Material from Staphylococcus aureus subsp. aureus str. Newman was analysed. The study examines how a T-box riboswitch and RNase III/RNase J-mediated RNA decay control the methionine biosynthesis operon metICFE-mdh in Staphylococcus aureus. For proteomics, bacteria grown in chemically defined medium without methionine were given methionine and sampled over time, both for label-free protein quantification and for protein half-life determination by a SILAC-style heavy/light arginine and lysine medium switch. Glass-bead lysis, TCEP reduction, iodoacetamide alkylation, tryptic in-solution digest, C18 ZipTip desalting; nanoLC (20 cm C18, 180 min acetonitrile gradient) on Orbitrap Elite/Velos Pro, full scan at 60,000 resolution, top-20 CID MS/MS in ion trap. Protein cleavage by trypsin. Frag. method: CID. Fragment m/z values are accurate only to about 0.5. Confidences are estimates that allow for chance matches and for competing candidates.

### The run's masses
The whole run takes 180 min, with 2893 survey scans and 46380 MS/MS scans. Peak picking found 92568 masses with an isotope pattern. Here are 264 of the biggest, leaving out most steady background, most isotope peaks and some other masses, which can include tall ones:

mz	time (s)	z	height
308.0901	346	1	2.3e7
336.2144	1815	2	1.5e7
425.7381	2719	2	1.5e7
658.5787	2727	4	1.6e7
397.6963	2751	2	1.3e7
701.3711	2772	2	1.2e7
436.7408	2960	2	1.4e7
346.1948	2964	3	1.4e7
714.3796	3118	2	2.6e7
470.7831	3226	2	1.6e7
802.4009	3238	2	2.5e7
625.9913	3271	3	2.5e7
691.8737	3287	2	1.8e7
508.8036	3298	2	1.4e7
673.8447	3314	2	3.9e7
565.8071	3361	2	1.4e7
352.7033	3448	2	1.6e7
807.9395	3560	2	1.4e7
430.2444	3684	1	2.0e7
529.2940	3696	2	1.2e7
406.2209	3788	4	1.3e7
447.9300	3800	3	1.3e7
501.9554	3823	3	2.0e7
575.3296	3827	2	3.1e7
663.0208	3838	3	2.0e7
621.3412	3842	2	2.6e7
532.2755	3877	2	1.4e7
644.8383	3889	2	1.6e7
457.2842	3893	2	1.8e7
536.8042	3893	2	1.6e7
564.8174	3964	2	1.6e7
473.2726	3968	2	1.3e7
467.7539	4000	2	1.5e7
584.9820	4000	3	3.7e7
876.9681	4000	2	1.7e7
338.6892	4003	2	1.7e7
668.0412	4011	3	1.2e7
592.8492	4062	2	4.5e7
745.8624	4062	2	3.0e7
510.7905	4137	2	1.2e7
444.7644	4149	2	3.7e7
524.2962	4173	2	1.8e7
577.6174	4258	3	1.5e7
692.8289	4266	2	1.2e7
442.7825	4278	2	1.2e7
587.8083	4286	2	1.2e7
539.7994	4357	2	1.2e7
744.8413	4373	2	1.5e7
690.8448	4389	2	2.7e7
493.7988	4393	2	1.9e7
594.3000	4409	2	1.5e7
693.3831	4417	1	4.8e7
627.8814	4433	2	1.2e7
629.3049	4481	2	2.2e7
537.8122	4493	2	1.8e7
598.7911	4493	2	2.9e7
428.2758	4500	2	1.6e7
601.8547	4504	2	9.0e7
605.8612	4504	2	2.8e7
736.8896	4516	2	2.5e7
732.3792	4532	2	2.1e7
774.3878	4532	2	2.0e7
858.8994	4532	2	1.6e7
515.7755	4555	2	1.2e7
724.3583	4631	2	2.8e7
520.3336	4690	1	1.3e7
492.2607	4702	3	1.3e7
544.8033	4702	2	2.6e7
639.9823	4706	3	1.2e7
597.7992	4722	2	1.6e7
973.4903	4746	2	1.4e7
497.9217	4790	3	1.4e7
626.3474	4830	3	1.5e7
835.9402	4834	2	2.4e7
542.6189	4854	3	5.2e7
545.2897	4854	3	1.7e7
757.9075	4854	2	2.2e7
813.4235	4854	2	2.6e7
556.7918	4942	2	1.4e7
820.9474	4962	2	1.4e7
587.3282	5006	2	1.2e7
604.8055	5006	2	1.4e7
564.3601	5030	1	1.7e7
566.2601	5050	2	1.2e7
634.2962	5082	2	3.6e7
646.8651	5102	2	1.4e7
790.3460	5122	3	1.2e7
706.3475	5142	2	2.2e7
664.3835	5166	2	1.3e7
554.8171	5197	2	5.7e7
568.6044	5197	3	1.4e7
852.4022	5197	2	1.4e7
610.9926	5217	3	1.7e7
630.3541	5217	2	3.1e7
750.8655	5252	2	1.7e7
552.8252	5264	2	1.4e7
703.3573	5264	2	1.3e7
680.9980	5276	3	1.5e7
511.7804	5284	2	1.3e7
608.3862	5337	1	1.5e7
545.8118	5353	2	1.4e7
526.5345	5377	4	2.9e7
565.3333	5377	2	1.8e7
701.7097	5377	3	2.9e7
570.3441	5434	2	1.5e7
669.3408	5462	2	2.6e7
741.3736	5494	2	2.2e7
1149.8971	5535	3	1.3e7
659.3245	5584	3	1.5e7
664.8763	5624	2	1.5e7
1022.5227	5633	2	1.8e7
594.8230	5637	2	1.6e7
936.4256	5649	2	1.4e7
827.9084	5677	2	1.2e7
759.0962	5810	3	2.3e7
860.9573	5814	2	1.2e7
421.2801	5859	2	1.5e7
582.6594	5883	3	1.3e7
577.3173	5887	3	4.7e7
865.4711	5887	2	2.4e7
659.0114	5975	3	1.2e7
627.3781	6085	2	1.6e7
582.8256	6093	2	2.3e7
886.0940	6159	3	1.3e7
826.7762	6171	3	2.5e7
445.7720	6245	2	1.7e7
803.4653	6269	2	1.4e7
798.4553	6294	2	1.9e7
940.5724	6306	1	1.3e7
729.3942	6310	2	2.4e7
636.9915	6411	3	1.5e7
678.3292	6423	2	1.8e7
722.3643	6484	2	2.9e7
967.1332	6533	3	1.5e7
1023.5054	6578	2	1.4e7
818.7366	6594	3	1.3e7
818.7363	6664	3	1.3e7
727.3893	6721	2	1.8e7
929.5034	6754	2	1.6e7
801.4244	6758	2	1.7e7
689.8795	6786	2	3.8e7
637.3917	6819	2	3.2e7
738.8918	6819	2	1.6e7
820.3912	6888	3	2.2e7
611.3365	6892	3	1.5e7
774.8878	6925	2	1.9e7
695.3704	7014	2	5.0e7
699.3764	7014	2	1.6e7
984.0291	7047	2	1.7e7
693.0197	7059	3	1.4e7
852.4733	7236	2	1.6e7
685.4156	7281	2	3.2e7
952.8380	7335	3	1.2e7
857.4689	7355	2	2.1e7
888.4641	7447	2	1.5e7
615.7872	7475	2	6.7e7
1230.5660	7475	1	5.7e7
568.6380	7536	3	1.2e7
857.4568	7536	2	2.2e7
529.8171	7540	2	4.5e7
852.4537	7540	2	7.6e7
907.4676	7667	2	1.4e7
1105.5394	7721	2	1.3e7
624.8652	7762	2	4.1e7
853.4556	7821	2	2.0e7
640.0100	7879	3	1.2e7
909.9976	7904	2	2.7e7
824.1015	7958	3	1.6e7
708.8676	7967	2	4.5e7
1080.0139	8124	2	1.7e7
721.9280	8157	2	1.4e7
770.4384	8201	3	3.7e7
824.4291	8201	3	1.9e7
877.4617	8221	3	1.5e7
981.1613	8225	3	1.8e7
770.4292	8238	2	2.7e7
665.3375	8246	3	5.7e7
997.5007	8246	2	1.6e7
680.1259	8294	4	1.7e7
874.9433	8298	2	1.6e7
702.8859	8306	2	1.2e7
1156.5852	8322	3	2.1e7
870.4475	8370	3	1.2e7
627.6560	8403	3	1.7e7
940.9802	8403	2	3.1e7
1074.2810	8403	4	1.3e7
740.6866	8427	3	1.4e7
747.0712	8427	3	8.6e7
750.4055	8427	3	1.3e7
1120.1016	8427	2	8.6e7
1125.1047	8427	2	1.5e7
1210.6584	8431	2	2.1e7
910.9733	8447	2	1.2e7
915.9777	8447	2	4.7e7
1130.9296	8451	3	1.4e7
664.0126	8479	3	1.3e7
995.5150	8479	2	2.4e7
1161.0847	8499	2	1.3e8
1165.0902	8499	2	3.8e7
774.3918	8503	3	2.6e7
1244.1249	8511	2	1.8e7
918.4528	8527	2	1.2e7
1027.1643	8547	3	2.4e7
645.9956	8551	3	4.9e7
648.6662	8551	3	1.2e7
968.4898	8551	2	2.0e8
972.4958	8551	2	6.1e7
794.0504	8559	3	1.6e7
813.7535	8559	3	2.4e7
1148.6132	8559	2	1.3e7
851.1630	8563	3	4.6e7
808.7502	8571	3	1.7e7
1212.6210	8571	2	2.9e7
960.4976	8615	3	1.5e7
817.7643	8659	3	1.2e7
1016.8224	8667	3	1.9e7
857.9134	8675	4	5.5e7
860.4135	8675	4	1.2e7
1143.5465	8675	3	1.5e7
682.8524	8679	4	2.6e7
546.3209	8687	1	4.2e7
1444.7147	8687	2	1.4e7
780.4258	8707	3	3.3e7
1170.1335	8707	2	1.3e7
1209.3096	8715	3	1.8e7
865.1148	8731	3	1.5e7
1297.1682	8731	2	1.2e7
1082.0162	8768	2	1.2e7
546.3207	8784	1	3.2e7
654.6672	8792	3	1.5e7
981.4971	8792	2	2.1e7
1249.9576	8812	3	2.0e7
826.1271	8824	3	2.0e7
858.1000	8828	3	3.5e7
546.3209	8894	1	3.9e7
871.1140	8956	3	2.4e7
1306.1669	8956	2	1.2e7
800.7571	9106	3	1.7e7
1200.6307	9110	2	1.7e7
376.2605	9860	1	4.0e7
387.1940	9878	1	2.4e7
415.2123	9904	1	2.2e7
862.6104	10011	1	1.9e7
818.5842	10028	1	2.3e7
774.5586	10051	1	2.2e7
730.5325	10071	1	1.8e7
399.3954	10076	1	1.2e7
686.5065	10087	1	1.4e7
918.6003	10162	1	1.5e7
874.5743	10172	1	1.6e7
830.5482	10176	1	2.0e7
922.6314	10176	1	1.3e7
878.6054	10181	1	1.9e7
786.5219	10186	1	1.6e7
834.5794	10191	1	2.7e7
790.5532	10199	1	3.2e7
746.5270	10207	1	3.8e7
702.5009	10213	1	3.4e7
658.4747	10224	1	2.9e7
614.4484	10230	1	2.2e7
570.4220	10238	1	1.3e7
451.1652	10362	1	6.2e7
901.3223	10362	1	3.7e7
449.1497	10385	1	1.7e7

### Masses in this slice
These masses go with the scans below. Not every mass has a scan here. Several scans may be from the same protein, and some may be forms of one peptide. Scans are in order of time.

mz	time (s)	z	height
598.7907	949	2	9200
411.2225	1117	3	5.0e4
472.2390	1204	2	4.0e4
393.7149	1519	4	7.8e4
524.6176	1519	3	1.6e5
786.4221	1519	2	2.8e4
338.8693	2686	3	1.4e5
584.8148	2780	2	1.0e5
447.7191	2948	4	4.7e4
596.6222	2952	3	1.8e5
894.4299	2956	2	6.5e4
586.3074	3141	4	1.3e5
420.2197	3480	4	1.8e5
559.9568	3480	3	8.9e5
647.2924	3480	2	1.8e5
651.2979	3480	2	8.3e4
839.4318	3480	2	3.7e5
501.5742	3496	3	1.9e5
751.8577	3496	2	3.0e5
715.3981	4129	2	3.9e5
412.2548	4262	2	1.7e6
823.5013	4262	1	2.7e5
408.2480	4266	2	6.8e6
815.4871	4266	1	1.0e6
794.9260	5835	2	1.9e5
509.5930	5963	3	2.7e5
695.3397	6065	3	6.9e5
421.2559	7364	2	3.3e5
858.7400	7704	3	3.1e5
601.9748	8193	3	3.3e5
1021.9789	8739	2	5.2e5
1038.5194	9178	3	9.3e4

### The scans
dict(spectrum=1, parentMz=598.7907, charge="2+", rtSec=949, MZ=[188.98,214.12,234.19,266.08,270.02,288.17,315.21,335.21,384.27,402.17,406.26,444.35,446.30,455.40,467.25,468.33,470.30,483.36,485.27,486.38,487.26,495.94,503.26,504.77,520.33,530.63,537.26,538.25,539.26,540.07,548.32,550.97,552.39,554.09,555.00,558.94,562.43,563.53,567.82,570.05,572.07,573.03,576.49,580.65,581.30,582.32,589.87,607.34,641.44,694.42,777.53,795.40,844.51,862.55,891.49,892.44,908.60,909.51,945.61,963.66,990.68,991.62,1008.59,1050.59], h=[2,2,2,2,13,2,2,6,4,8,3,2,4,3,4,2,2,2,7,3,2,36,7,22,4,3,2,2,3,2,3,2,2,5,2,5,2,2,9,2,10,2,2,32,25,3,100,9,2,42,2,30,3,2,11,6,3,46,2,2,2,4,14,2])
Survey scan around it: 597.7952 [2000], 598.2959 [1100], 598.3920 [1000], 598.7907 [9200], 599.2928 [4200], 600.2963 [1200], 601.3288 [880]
First choice: TSVNTSSNATSK
Match probability: 0.99
Annotation:
- y2, 234.19
- y3, 335.21
- y4, 406.26
- y5, 520.33
- y6, 607.34
- y7, 694.42
- y8, 795.40
- y9, 909.51
- y9++, 455.40
- y10, 1008.59
- y10++, 504.77
- y11++, 548.32
- b4, 402.17
- y9-H2O, 891.49
- y10-H2O++, 495.94
- b4-H2O, 384.27
- b5-H2O, 485.27
- b9-H2O, 844.51
- precursor-H2O++, 589.87

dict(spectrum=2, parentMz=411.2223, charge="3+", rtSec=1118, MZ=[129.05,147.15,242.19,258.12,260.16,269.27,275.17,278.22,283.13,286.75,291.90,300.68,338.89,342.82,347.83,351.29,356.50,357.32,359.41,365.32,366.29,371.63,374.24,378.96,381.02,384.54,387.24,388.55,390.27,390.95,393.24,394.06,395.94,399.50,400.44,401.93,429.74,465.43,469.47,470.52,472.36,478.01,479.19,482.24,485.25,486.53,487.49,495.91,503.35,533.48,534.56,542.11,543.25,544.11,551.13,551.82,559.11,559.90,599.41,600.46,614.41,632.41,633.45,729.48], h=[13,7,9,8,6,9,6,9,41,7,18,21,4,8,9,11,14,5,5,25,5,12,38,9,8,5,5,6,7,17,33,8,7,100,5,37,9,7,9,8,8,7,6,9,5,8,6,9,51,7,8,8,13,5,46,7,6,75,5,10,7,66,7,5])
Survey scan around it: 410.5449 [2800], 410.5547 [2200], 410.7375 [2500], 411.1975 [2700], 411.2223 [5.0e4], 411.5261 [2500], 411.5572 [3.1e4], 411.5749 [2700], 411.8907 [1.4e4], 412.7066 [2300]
First choice: LKETQEEVQK
Match probability: 0.99
Annotation:
- y1, 147.15
- y2, 275.17
- y3, 374.24
- y4, 503.35
- y5, 632.41
- y6++, 381.02
- y8++, 495.91
- y9++, 559.90
- b2, 242.19
- b4, 472.36
- b5, 600.46
- b5++, 300.68
- b6, 729.48
- b6++, 365.32
- b7++, 429.74
- b9++, 543.25
- y2-NH3, 258.12
- b5-H2O++, 291.90
- b9-H2O++, 534.56
- y5 isotope, 633.45

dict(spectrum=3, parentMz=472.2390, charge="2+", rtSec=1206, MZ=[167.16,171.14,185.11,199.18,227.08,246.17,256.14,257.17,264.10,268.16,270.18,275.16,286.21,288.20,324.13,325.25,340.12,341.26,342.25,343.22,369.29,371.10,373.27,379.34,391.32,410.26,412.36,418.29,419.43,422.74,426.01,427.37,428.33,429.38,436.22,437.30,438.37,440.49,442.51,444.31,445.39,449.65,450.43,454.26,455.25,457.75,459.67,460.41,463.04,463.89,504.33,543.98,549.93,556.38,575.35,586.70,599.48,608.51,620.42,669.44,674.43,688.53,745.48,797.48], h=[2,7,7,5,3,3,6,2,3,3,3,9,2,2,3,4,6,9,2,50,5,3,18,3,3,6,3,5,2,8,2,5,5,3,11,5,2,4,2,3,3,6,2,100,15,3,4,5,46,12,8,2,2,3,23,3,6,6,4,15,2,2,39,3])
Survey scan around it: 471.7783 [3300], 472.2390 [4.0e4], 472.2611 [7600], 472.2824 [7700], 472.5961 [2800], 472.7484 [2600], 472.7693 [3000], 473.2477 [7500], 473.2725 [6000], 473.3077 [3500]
First choice: (+26.02)-QDVDDVVK
Match probability: 0.50
Alternatives: none of these, probability 0.50
Annotation:
- y2, 246.17
- y4, 460.41
- y5, 575.35
- y6, 674.43
- b2, 270.18
- b3, 369.29
- b7, 797.48
- a3, 341.26
- precursor-H2O++, 463.04

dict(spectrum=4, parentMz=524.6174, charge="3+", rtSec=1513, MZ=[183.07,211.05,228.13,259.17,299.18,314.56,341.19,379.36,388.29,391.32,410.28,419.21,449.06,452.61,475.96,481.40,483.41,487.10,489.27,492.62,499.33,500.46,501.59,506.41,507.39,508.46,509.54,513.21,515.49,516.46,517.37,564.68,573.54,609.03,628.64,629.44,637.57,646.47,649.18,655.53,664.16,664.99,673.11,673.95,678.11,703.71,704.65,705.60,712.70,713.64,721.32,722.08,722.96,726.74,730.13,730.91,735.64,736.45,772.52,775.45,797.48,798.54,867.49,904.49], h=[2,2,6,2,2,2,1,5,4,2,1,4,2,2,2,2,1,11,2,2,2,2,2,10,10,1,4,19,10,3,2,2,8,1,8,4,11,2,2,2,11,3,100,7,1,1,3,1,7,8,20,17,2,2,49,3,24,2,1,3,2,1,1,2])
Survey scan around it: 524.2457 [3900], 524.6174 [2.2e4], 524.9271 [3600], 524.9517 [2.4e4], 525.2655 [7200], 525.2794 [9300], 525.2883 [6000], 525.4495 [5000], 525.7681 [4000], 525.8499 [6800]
First choice: LNAQKLEEENKQK
Match probability: 0.99
Annotation:
- y5, 646.47
- y6, 775.45
- y6++, 388.29
- y8++, 509.54
- y9++, 573.54
- y10++, 637.57
- y11++, 673.11
- y12++, 730.13
- y12+++, 487.10
- b2, 228.13
- b7, 797.48
- b12++, 713.64
- y11-H2O++ or y11-NH3++, 664.16
- y12-NH3++ or y12-H2O++, 721.32
- b7 isotope, 798.54

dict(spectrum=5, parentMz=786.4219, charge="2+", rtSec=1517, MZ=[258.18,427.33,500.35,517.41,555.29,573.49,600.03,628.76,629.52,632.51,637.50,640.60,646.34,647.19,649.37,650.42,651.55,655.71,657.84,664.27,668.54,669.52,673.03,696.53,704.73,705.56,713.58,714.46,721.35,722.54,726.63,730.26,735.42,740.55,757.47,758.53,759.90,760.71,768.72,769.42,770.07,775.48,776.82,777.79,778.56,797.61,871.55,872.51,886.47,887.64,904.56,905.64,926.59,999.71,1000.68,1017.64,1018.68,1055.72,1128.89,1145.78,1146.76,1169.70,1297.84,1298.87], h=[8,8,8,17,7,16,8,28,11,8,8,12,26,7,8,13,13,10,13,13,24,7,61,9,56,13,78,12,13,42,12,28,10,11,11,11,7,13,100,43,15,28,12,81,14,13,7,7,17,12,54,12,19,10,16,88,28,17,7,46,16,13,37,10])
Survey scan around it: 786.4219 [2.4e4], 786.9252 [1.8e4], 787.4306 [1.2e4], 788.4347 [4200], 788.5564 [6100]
Same neutral mass as scan 4, in a different charge state and at about the same time. Shared peaks include scan 4's b7, b12++, y5, y6, y9++, y10++, y11++ and y12++.
First choice: LNAQKLEEENKQK
Match probability: 0.99
Annotation:
- y4, 517.41
- y5, 646.34
- y6, 775.48
- y7, 904.56
- y8, 1017.64
- y9, 1145.78
- y9++, 573.49
- y10++, 637.50
- y11++, 673.03
- y12++, 730.26
- b4, 427.33
- b5, 555.29
- b6, 668.54
- b7, 797.61
- b8, 926.59
- b9, 1055.72
- b10, 1169.70
- b11, 1297.84
- b11++, 649.37
- b12++, 713.58
- y2-NH3, 258.18
- y6-H2O, 757.47
- y6-NH3, 758.53
- b6-H2O, 650.42
- precursor-H2O++, 777.79
- y5 isotope, 647.19
- b6 isotope, 669.52
- y7 isotope, 905.64
- y8 isotope, 1018.68
- y9 isotope, 1146.76
- b11 isotope, 1298.87

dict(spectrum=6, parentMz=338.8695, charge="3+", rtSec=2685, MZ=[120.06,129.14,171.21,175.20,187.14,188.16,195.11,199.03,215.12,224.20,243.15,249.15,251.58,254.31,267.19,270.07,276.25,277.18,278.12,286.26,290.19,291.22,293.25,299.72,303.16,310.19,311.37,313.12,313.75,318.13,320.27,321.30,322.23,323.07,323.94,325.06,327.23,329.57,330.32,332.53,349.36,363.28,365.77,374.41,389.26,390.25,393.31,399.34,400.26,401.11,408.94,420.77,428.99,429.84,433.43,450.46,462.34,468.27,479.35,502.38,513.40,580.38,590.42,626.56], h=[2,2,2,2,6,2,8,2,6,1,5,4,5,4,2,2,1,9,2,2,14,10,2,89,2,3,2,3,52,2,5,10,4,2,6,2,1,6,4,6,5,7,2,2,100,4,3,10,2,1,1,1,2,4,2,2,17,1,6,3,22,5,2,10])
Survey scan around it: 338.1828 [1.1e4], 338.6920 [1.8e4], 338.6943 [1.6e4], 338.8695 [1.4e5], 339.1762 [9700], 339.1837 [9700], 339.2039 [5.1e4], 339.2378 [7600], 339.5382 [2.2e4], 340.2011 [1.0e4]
First choice: RIENLIEK
Match probability: 0.98
Annotation:
- y3, 389.26
- y4, 502.38
- y7++, 429.84
- b3, 399.34
- b4, 513.40
- b5, 626.56
- b5++, 313.75
- y5-H2O++, 299.72
- y3 isotope, 390.25
- b3 isotope, 400.26

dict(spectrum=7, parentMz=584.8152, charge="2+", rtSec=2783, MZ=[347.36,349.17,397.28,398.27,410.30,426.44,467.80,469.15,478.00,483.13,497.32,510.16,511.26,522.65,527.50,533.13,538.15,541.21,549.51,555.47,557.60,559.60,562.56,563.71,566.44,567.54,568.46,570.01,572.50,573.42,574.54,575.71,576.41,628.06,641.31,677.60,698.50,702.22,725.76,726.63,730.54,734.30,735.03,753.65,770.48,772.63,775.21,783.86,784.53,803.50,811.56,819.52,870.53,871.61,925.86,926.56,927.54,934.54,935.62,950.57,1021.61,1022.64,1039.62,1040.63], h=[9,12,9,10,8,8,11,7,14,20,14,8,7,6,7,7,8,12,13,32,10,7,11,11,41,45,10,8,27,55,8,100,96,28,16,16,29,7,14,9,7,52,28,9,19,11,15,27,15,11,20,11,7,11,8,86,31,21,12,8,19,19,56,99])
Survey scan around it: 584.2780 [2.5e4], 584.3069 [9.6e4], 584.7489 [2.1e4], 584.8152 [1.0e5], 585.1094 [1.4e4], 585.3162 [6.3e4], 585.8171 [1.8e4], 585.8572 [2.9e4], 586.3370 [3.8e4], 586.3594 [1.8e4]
First choice: KNDITSIYSK
Match probability: 0.99
Annotation:
- y3, 397.28
- y6, 698.50
- y7, 811.56
- y8, 926.56
- y9, 1040.63
- b5, 572.50
- b7, 772.63
- b9, 1022.64
- precursor-H2O++, 575.71
- y8 isotope, 927.54

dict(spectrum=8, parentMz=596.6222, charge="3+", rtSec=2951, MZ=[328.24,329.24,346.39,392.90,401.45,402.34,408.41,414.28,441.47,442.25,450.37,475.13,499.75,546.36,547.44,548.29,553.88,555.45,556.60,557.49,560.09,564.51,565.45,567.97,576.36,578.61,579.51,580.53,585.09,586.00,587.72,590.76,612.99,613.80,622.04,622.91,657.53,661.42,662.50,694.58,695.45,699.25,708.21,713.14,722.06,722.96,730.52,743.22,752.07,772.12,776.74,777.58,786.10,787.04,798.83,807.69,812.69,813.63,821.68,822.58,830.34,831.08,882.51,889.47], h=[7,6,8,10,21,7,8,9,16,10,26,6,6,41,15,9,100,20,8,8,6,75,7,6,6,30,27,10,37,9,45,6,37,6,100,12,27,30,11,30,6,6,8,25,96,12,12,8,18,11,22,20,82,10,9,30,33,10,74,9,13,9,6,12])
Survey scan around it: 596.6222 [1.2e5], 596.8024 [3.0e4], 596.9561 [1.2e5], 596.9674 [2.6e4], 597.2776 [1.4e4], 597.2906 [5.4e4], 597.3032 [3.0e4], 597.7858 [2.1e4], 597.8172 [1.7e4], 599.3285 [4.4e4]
First choice: ERDINRDIDDAEQAK
Match probability: 0.99
Annotation:
- y3, 346.39
- y5, 546.36
- y6, 661.42
- y8, 889.47
- y12++, 694.58
- y13++, 752.07
- y14++, 830.34
- y14+++, 553.88
- b3, 401.45
- b6++, 392.90
- b7++, 450.37
- b9++, 564.51
- b10++, 622.04
- b11++, 657.53
- b12++, 722.06
- b13++, 786.10
- b14++, 821.68
- b7-NH3, 882.51
- b7-H2O++, 441.47
- b10-H2O++, 612.99
- b12-H2O++, 713.14
- b14-H2O++, 812.69
- b3 isotope, 402.34
- y5 isotope, 547.44
- y6 isotope, 662.50

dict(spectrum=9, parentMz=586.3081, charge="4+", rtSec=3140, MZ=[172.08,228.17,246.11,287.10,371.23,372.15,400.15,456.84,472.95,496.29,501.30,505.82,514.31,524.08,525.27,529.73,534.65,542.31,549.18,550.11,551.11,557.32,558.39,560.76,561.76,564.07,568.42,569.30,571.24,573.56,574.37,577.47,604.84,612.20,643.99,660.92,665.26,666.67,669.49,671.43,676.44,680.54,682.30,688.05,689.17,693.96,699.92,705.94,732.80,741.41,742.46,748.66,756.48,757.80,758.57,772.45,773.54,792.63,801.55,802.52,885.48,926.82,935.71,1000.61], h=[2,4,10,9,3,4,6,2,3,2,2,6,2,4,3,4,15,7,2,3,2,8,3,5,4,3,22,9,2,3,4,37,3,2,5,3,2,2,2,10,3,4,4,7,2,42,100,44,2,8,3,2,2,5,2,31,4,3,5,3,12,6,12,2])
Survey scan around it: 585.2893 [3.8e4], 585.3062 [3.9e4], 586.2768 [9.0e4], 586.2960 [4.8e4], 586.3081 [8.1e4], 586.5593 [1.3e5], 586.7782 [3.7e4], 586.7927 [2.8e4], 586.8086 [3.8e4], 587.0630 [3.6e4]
First choice: VKADVQDLNHGTVHSPSPVDVK
Match probability: 0.99
Annotation:
- y2, 246.11
- y5, 557.32
- y7, 741.41
- y16+++, 568.42
- y20+++, 705.94
- b7, 756.48
- b15++, 801.55
- b15+++, 534.65
- b20+++, 699.92
- y13-H2O++, 671.43
- b5-NH3, 496.29
- y5 isotope, 558.39
- y7 isotope, 742.46

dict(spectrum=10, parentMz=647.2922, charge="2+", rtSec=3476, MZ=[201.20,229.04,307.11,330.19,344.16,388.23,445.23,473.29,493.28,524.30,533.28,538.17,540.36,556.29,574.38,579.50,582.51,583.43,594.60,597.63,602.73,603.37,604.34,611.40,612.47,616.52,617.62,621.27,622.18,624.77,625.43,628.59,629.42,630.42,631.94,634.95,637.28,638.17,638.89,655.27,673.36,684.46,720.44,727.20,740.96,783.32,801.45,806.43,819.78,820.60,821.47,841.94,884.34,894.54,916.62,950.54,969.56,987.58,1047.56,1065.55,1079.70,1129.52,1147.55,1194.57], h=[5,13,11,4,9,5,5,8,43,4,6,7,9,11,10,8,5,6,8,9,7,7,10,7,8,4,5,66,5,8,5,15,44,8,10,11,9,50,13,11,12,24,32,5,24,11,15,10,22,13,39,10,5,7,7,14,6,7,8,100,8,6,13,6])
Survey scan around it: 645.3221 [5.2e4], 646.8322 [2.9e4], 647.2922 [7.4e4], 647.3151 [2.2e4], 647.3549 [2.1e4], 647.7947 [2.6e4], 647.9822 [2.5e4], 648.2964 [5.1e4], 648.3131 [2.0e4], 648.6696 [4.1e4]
First choice: VEDETVQWC(+57.02)K
Match probability: 0.99
Annotation:
- y2, 307.11
- y3, 493.28
- y4, 621.27
- y5, 720.44
- y6, 821.47
- y7, 950.54
- y8, 1065.55
- y8++, 533.28
- y9, 1194.57
- b2, 229.04
- b3, 344.16
- b4, 473.29
- b5, 574.38
- b6, 673.36
- b7, 801.45
- b8, 987.58
- b9, 1147.55
- y4-H2O, 603.37
- y4-NH3, 604.34
- y8-H2O, 1047.56
- y8-H2O++, 524.30
- b5-H2O, 556.29
- b6-H2O, 655.27
- b7-H2O, 783.32
- b8-H2O, 969.56
- b9-H2O, 1129.52
- a2, 201.20
- a4, 445.23
- precursor-H2O++, 638.17
- y4 isotope, 622.18

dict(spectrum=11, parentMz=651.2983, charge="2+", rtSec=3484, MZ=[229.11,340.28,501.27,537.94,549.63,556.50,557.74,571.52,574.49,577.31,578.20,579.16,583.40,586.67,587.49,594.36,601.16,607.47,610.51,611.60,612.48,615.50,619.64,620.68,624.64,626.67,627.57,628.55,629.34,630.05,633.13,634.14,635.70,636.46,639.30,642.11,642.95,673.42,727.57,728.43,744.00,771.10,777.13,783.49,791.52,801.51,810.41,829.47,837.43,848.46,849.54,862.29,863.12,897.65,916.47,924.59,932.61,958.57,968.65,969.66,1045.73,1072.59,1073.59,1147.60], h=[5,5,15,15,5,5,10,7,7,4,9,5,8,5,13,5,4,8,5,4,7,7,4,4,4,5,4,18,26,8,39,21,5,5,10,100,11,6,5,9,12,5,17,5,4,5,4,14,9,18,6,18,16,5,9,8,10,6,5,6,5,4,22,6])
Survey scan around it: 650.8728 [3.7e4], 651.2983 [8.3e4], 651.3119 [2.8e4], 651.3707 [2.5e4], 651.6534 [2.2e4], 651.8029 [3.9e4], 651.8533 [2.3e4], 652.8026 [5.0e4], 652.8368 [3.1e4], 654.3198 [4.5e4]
Compared with scan 10, this peptide measures about 8.01 Da heavier. Recurring here: scan 10's b2, b6, b7 and b9. Shifted by that mass: scan 10's y3 to 501.27, y4 to 629.34, y5 to 728.43, y6 to 829.47, y7 to 958.57.
First choice: VEDETVQWC(+57.02)K(+8.01)
Match probability: 0.99
Annotation:
- y3, 501.27
- y4, 629.34
- y5, 728.43
- y6, 829.47
- y7, 958.57
- y8, 1073.59
- b2, 229.11
- b6, 673.42
- b7, 801.51
- b9, 1147.60
- b7-H2O, 783.49
- precursor-H2O++, 642.11

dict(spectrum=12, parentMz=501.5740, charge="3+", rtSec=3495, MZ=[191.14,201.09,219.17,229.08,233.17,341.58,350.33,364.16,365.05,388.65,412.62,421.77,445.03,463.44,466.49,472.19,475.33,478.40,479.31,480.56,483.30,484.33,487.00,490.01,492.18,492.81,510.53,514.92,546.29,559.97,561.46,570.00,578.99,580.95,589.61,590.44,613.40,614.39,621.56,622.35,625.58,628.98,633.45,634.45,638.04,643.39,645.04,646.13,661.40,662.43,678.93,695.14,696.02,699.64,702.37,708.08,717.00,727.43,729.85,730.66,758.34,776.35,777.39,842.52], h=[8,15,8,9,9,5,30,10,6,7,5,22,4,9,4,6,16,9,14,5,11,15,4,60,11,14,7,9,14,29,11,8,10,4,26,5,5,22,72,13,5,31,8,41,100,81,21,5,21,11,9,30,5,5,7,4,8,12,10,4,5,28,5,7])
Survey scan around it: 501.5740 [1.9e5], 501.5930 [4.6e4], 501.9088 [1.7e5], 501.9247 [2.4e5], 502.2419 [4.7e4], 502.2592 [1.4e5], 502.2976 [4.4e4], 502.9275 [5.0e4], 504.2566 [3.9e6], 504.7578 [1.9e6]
Compared with scan 8, the neutral mass is about 285.14 Da lighter. Shared peaks include that scan's y5 and y6. Moved by the same mass, divided by the ion's charge: that scan's b9++ to 421.77 (b7++ here), b10++ to 479.31 (b8++ here), b11++ to 514.92 (b9++ here), b13++ to 643.39 (b11++ here), b14++ to 678.93 (b12++ here).
First choice: DINRDIDDAEQAK
Match probability: 0.99
Annotation:
- y4, 475.33
- y5, 546.29
- y6, 661.40
- y7, 776.35
- y7++, 388.65
- y10++, 580.95
- y11++, 638.04
- y12+++, 463.44
- b2, 229.08
- b5, 614.39
- b6, 727.43
- b6++, 364.16
- b7, 842.52
- b7++, 421.77
- b8++, 479.31
- b9++, 514.92
- b11++, 643.39
- b12++, 678.93
- y7-H2O, 758.34
- y11-H2O++, 628.98
- b11-H2O++, 634.45
- a2 or y2-NH3, 201.09
- y6 isotope, 662.43
- y7 isotope, 777.39

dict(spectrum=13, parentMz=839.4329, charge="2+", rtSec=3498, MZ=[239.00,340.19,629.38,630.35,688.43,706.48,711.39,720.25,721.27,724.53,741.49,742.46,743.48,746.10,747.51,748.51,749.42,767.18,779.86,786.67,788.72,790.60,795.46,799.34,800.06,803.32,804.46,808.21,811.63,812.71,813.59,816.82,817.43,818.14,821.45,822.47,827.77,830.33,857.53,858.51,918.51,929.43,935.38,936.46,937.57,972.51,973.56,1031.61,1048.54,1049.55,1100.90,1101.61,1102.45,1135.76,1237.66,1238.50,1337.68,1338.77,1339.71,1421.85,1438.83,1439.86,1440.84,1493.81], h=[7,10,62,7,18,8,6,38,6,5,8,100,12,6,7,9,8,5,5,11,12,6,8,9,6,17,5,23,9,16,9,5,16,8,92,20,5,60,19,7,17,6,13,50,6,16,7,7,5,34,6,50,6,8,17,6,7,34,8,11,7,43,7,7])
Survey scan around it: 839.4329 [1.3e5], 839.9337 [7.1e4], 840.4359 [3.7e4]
First choice: THTTK(+8.01)EDDIPSFIR(+10.01)
Match probability: 0.99
Annotation:
- y5, 629.38
- y6, 742.46
- y7, 857.53
- y8, 972.51
- y9, 1101.61
- y10, 1237.66
- y11, 1338.77
- y12, 1439.86
- y12++, 720.25
- b3, 340.19
- b6, 706.48
- b7, 821.45
- b8, 936.46
- b9, 1049.55
- b13, 1493.81
- b13++, 747.51
- y6-H2O, 724.53
- y12-H2O, 1421.85
- y12-H2O++, 711.39
- b6-H2O, 688.43
- b7-H2O, 803.32
- b8-H2O, 918.51
- b9-H2O, 1031.61
- precursor-H2O++, 830.33
- y5 isotope, 630.35
- y6 isotope, 743.48
- b7 isotope, 822.47
- y7 isotope, 858.51
- b8 isotope, 937.57
- y8 isotope, 973.56
- y9 isotope, 1102.45
- y10 isotope, 1238.50
- y11 isotope, 1339.71
- y12 isotope, 1440.84

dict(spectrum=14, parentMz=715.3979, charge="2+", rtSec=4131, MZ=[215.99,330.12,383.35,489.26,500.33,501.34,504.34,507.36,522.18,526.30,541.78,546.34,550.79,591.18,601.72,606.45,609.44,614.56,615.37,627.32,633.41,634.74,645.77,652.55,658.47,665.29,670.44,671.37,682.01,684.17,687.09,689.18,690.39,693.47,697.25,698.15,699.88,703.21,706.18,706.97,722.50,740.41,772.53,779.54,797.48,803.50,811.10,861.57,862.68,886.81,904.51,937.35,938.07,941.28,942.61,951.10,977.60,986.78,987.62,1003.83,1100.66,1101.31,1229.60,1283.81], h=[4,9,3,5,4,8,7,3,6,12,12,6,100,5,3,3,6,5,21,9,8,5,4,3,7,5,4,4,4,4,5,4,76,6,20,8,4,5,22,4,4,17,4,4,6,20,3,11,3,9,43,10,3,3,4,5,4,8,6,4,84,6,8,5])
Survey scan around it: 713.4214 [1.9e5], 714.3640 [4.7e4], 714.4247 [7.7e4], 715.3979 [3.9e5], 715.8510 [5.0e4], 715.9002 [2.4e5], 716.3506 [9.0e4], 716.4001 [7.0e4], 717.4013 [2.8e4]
First choice: SLEPVTIGSGTQIK
Match probability: 0.99
Annotation:
- y4, 489.26
- y5, 546.34
- y6, 633.41
- y7, 690.39
- y8, 803.50
- y9, 904.51
- y11, 1100.66
- y11++, 550.79
- y12, 1229.60
- b3, 330.12
- b5, 526.30
- b6, 627.32
- b7, 740.41
- b8, 797.48
- b13, 1283.81
- y11-H2O++, 541.78
- b6-H2O, 609.44
- b7-H2O, 722.50
- b8-H2O, 779.54
- y6-H2O or y12++, 615.37
- precursor-H2O++, 706.18

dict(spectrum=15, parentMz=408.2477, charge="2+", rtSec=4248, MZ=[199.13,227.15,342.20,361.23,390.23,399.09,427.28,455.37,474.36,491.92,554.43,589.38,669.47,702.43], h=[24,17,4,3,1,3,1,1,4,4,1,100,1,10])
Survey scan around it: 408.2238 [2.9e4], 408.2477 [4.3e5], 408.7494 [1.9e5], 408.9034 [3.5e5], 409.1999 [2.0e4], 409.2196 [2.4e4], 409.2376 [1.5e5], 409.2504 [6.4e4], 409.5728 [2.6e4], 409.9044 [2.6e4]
First choice: LLDIVDK
Match probability: 0.99
Annotation:
- y3, 361.23
- y4, 474.36
- y5, 589.38
- y6, 702.43
- b2, 227.15
- b3, 342.20
- b4, 455.37
- b5, 554.43
- b6, 669.47
- a2, 199.13

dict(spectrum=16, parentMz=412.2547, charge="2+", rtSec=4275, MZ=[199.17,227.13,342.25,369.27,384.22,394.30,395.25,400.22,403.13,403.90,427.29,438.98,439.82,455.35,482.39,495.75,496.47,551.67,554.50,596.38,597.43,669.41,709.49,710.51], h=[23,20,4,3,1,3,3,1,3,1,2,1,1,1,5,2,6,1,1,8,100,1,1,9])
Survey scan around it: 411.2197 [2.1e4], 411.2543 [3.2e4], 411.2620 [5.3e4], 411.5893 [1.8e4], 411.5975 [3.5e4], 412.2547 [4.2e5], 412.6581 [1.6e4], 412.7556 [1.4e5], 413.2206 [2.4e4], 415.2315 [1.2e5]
Compared with scan 15, the neutral mass is about 8.01 Da heavier. Recurring here: scan 15's b2, b3, b4 and b6. Shifted by that mass: scan 15's y3 to 369.27, y4 to 482.39, y5 to 597.43, y6 to 710.51.
First choice: LLDIVDK(+8.01)
Match probability: 0.99
Annotation:
- y3, 369.27
- y4, 482.39
- y5, 597.43
- y6, 710.51
- b2, 227.13
- b3, 342.25
- b4, 455.35
- b6, 669.41
- a2, 199.17

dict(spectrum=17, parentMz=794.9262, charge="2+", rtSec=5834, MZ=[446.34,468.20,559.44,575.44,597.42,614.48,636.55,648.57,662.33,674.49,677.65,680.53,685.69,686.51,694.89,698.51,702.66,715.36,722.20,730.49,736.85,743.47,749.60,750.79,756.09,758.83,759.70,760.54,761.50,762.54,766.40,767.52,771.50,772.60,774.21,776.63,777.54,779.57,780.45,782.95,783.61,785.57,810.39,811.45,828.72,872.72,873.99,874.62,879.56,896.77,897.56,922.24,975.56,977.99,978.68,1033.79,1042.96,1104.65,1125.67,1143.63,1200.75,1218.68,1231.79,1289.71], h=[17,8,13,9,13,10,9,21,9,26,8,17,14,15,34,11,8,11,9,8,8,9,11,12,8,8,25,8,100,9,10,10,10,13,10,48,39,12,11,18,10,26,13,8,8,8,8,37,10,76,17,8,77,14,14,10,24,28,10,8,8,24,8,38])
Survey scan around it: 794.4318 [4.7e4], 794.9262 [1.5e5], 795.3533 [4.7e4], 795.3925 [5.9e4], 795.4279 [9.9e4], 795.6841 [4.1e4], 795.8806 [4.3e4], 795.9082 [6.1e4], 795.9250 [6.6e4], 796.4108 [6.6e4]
First choice: SLVANETISDLGLEK
Match probability: 0.99
Annotation:
- y4, 446.34
- y5, 559.44
- y6, 674.49
- y7, 761.50
- y8, 874.62
- y9, 975.56
- y10, 1104.65
- y11, 1218.68
- y12, 1289.71
- y13++, 694.89
- b6, 614.48
- b7, 715.36
- b8, 828.72
- b11, 1143.63
- b12, 1200.75
- y7-H2O, 743.47
- b5-NH3, 468.20
- b6-NH3, 597.42
- b11-H2O, 1125.67
- y7 isotope, 762.54

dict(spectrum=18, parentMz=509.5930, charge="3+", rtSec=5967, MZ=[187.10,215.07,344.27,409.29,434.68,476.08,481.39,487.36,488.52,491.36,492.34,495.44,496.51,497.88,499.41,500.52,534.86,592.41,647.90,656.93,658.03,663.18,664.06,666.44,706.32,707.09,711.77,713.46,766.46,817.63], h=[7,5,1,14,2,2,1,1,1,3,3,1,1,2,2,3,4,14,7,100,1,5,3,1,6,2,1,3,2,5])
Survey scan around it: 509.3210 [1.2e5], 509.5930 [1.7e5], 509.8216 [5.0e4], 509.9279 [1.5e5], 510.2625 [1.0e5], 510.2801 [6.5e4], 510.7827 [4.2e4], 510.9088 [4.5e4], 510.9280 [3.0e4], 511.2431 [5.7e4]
First choice: TLEDAEALAHAMVR
Match probability: 0.99
Annotation:
- y9++, 499.41
- y10++, 534.86
- y11++, 592.41
- y12++, 656.93
- y13++, 713.46
- b2, 215.07
- y12-H2O++, 647.90
- a2, 187.10

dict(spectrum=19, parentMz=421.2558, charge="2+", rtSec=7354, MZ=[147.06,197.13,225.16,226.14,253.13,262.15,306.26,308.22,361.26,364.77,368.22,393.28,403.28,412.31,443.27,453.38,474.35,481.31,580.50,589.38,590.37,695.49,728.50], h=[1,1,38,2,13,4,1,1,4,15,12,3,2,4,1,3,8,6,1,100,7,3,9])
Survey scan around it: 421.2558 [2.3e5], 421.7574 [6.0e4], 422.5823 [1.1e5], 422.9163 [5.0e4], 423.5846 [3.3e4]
First choice: no confident match

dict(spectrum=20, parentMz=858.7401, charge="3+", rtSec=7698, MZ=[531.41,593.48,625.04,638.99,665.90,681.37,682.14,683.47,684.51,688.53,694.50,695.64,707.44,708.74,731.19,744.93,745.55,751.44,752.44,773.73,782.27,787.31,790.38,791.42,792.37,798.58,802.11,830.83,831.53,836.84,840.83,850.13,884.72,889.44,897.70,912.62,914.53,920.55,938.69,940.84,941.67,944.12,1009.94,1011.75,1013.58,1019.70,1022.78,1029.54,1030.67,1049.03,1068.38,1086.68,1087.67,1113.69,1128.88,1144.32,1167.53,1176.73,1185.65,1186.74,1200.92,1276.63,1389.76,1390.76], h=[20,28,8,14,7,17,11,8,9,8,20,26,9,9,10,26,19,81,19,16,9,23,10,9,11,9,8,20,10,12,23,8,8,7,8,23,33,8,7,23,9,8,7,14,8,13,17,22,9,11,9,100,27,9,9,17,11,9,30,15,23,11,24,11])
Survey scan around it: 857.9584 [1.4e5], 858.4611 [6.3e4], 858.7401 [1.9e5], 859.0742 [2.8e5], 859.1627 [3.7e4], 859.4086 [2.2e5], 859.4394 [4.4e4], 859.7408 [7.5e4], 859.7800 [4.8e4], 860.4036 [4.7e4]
First choice: YSDILDKYDYIVGDYGYDQLR
Match probability: 0.99
Annotation:
- y4, 531.41
- y5, 694.50
- y6, 751.44
- y7, 914.53
- y8, 1029.54
- y9, 1086.68
- y10, 1185.65
- y10++, 593.48
- b6, 707.44
- b9, 1113.69
- b10, 1276.63
- b10++, 638.99
- b11, 1389.76
- b11++, 695.64
- b12++, 744.93
- b13++, 773.73
- b15++, 912.62
- b17++, 1022.78
- b19++, 1144.32
- b20++, 1200.92
- b17-H2O++, 1013.58
- y6 isotope, 752.44
- y8 isotope, 1030.67
- y9 isotope, 1087.67
- y10 isotope, 1186.74
- b11 isotope, 1390.76

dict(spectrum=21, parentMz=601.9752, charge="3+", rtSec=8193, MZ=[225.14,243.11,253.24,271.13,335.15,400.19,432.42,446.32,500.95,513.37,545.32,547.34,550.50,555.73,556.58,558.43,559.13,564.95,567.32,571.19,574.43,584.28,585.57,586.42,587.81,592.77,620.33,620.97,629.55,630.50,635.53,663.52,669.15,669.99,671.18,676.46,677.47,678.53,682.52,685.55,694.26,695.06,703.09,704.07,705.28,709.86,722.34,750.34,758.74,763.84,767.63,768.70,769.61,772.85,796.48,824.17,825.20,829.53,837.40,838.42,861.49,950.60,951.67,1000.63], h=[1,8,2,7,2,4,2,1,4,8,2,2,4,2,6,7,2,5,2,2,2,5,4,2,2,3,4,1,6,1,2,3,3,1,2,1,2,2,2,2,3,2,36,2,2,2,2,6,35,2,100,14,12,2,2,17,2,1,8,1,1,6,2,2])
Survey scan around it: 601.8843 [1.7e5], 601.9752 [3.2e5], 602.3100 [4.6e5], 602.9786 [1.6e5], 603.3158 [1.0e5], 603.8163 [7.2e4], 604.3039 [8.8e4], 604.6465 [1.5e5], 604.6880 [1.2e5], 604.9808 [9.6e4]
First choice: (+26.02)-MLEFEQGFNHLATLK
Match probability: 0.85
Alternatives: none of these, probability 0.15
Annotation:
- y5, 545.32
- y7, 796.48
- y9, 1000.63
- y9++, 500.95
- y10++, 564.95
- y11++, 629.55
- y12++, 703.09
- y13++, 767.63
- y14++, 824.17
- b2, 271.13
- b3, 400.19
- b4, 547.34
- b12++, 722.34
- b13++, 772.85
- y13-H2O++ or y13-NH3++, 758.74

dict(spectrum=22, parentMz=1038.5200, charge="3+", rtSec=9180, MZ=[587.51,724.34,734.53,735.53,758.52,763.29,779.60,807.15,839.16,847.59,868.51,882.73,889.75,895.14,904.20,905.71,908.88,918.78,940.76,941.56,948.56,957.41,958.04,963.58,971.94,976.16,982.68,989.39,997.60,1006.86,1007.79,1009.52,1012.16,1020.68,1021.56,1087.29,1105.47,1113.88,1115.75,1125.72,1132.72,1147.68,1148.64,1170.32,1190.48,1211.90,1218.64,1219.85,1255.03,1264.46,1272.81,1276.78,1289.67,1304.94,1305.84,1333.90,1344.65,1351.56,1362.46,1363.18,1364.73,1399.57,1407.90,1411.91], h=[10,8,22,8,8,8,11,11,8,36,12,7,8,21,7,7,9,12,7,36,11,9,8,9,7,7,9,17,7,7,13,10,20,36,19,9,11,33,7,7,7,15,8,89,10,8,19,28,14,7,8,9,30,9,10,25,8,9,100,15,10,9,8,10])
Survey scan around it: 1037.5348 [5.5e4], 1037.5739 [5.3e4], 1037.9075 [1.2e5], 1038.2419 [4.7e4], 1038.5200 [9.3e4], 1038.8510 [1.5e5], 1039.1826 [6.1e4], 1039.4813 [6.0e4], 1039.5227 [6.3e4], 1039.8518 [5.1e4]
First choice: GYAVGGGNVLNVVC(+57.02)DLTIAADNAIFGQTGPK, carrying a sodium ion in place of a proton (+21.982 Da) at an undetermined site
Match probability: 0.90
Annotation:
- y6, 587.51
- y7, 734.53
- y8, 847.59
- y9, 918.78
- y11, 1147.68
- y12, 1218.64
- y13, 1289.67
- y18++, 957.41
- y21++, 1113.88
- y22++, 1170.32
- y23++, 1219.85
- y24++, 1276.78
- y26++, 1333.90
- y27++, 1362.46
- y28++, 1411.91
- b25++, 1264.46
- y13-NH3, 1272.81
- b9-NH3, 758.52
- b18-H2O++, 904.20
- b19++ or y18-H2O++, 948.56
- y7 isotope, 735.53
- y11 isotope, 1148.64

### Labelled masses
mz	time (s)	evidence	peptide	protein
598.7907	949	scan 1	TSVNTSSNATSK	ftsZ
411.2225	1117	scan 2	LKETQEEVQK	atpF
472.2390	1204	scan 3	(+26.02)-QDVDDVVK (only a guess)	pdp, if the peptide is right
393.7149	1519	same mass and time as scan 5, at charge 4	LNAQKLEEENKQK	atpF
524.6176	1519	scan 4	LNAQKLEEENKQK	atpF
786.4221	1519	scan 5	LNAQKLEEENKQK	atpF
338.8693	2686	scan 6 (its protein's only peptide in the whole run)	RIENLIEK	Abi family protein (A0A659I6R0) (rests on one peptide)
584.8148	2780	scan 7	KNDITSIYSK	Phage cI-like repressor (A0A0H3K845)
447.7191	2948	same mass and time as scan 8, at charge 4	ERDINRDIDDAEQAK	atpF
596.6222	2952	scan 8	ERDINRDIDDAEQAK	atpF
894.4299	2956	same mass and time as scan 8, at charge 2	ERDINRDIDDAEQAK	atpF
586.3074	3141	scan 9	VKADVQDLNHGTVHSPSPVDVK	ldh2
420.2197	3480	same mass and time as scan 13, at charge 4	THTTK(+8.01)EDDIPSFIR(+10.01)	ftsZ
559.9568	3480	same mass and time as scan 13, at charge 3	THTTK(+8.01)EDDIPSFIR(+10.01)	ftsZ
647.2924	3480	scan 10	VEDETVQWC(+57.02)K	menB
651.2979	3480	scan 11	VEDETVQWC(+57.02)K(+8.01)	menB
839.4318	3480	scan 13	THTTK(+8.01)EDDIPSFIR(+10.01)	ftsZ
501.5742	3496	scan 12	DINRDIDDAEQAK	atpF
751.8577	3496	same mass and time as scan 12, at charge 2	DINRDIDDAEQAK	atpF
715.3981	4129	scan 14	SLEPVTIGSGTQIK	pbpA
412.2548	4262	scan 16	LLDIVDK(+8.01)	ftsZ
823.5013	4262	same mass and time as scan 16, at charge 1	LLDIVDK(+8.01)	ftsZ
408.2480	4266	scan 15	LLDIVDK	ftsZ
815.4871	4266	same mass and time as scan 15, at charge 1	LLDIVDK	ftsZ
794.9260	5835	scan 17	SLVANETISDLGLEK	Recombination inhibitory protein MutS2 (A0A380EIR6)
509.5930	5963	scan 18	TLEDAEALAHAMVR	pdp
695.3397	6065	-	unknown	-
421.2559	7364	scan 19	unknown	-
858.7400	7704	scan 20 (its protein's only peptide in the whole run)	YSDILDKYDYIVGDYGYDQLR	DUF1027 domain-containing protein (A0A0H3K7Q7) (rests on one peptide)
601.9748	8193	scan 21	(+26.02)-MLEFEQGFNHLATLK	ftsZ
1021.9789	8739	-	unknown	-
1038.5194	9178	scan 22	GYAVGGGNVLNVVC(+57.02)DLTIAADNAIFGQTGPK plus a sodium ion in place of a proton (+21.982 Da), site not determined	menB

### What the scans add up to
- Scans 1, 13, 15, 16 and 21: 4 peptides of Cell division protein FtsZ (ftsZ, P0A031). These scans cover residues 1-15, 169-175, 333-344 and 365-378 of its 390 residues.
- Scans 2, 4, 5, 8 and 12: 4 peptides of ATP synthase subunit b (atpF, A6QIV1). These scans cover residues 51-88 of its 173 residues.
- Scans 10, 11 and 22: 2 peptides of 1,4-dihydroxy-2-naphthoyl-CoA synthase (menB, Q99V48). These scans cover residues 116-146 and 198-207 of its 273 residues.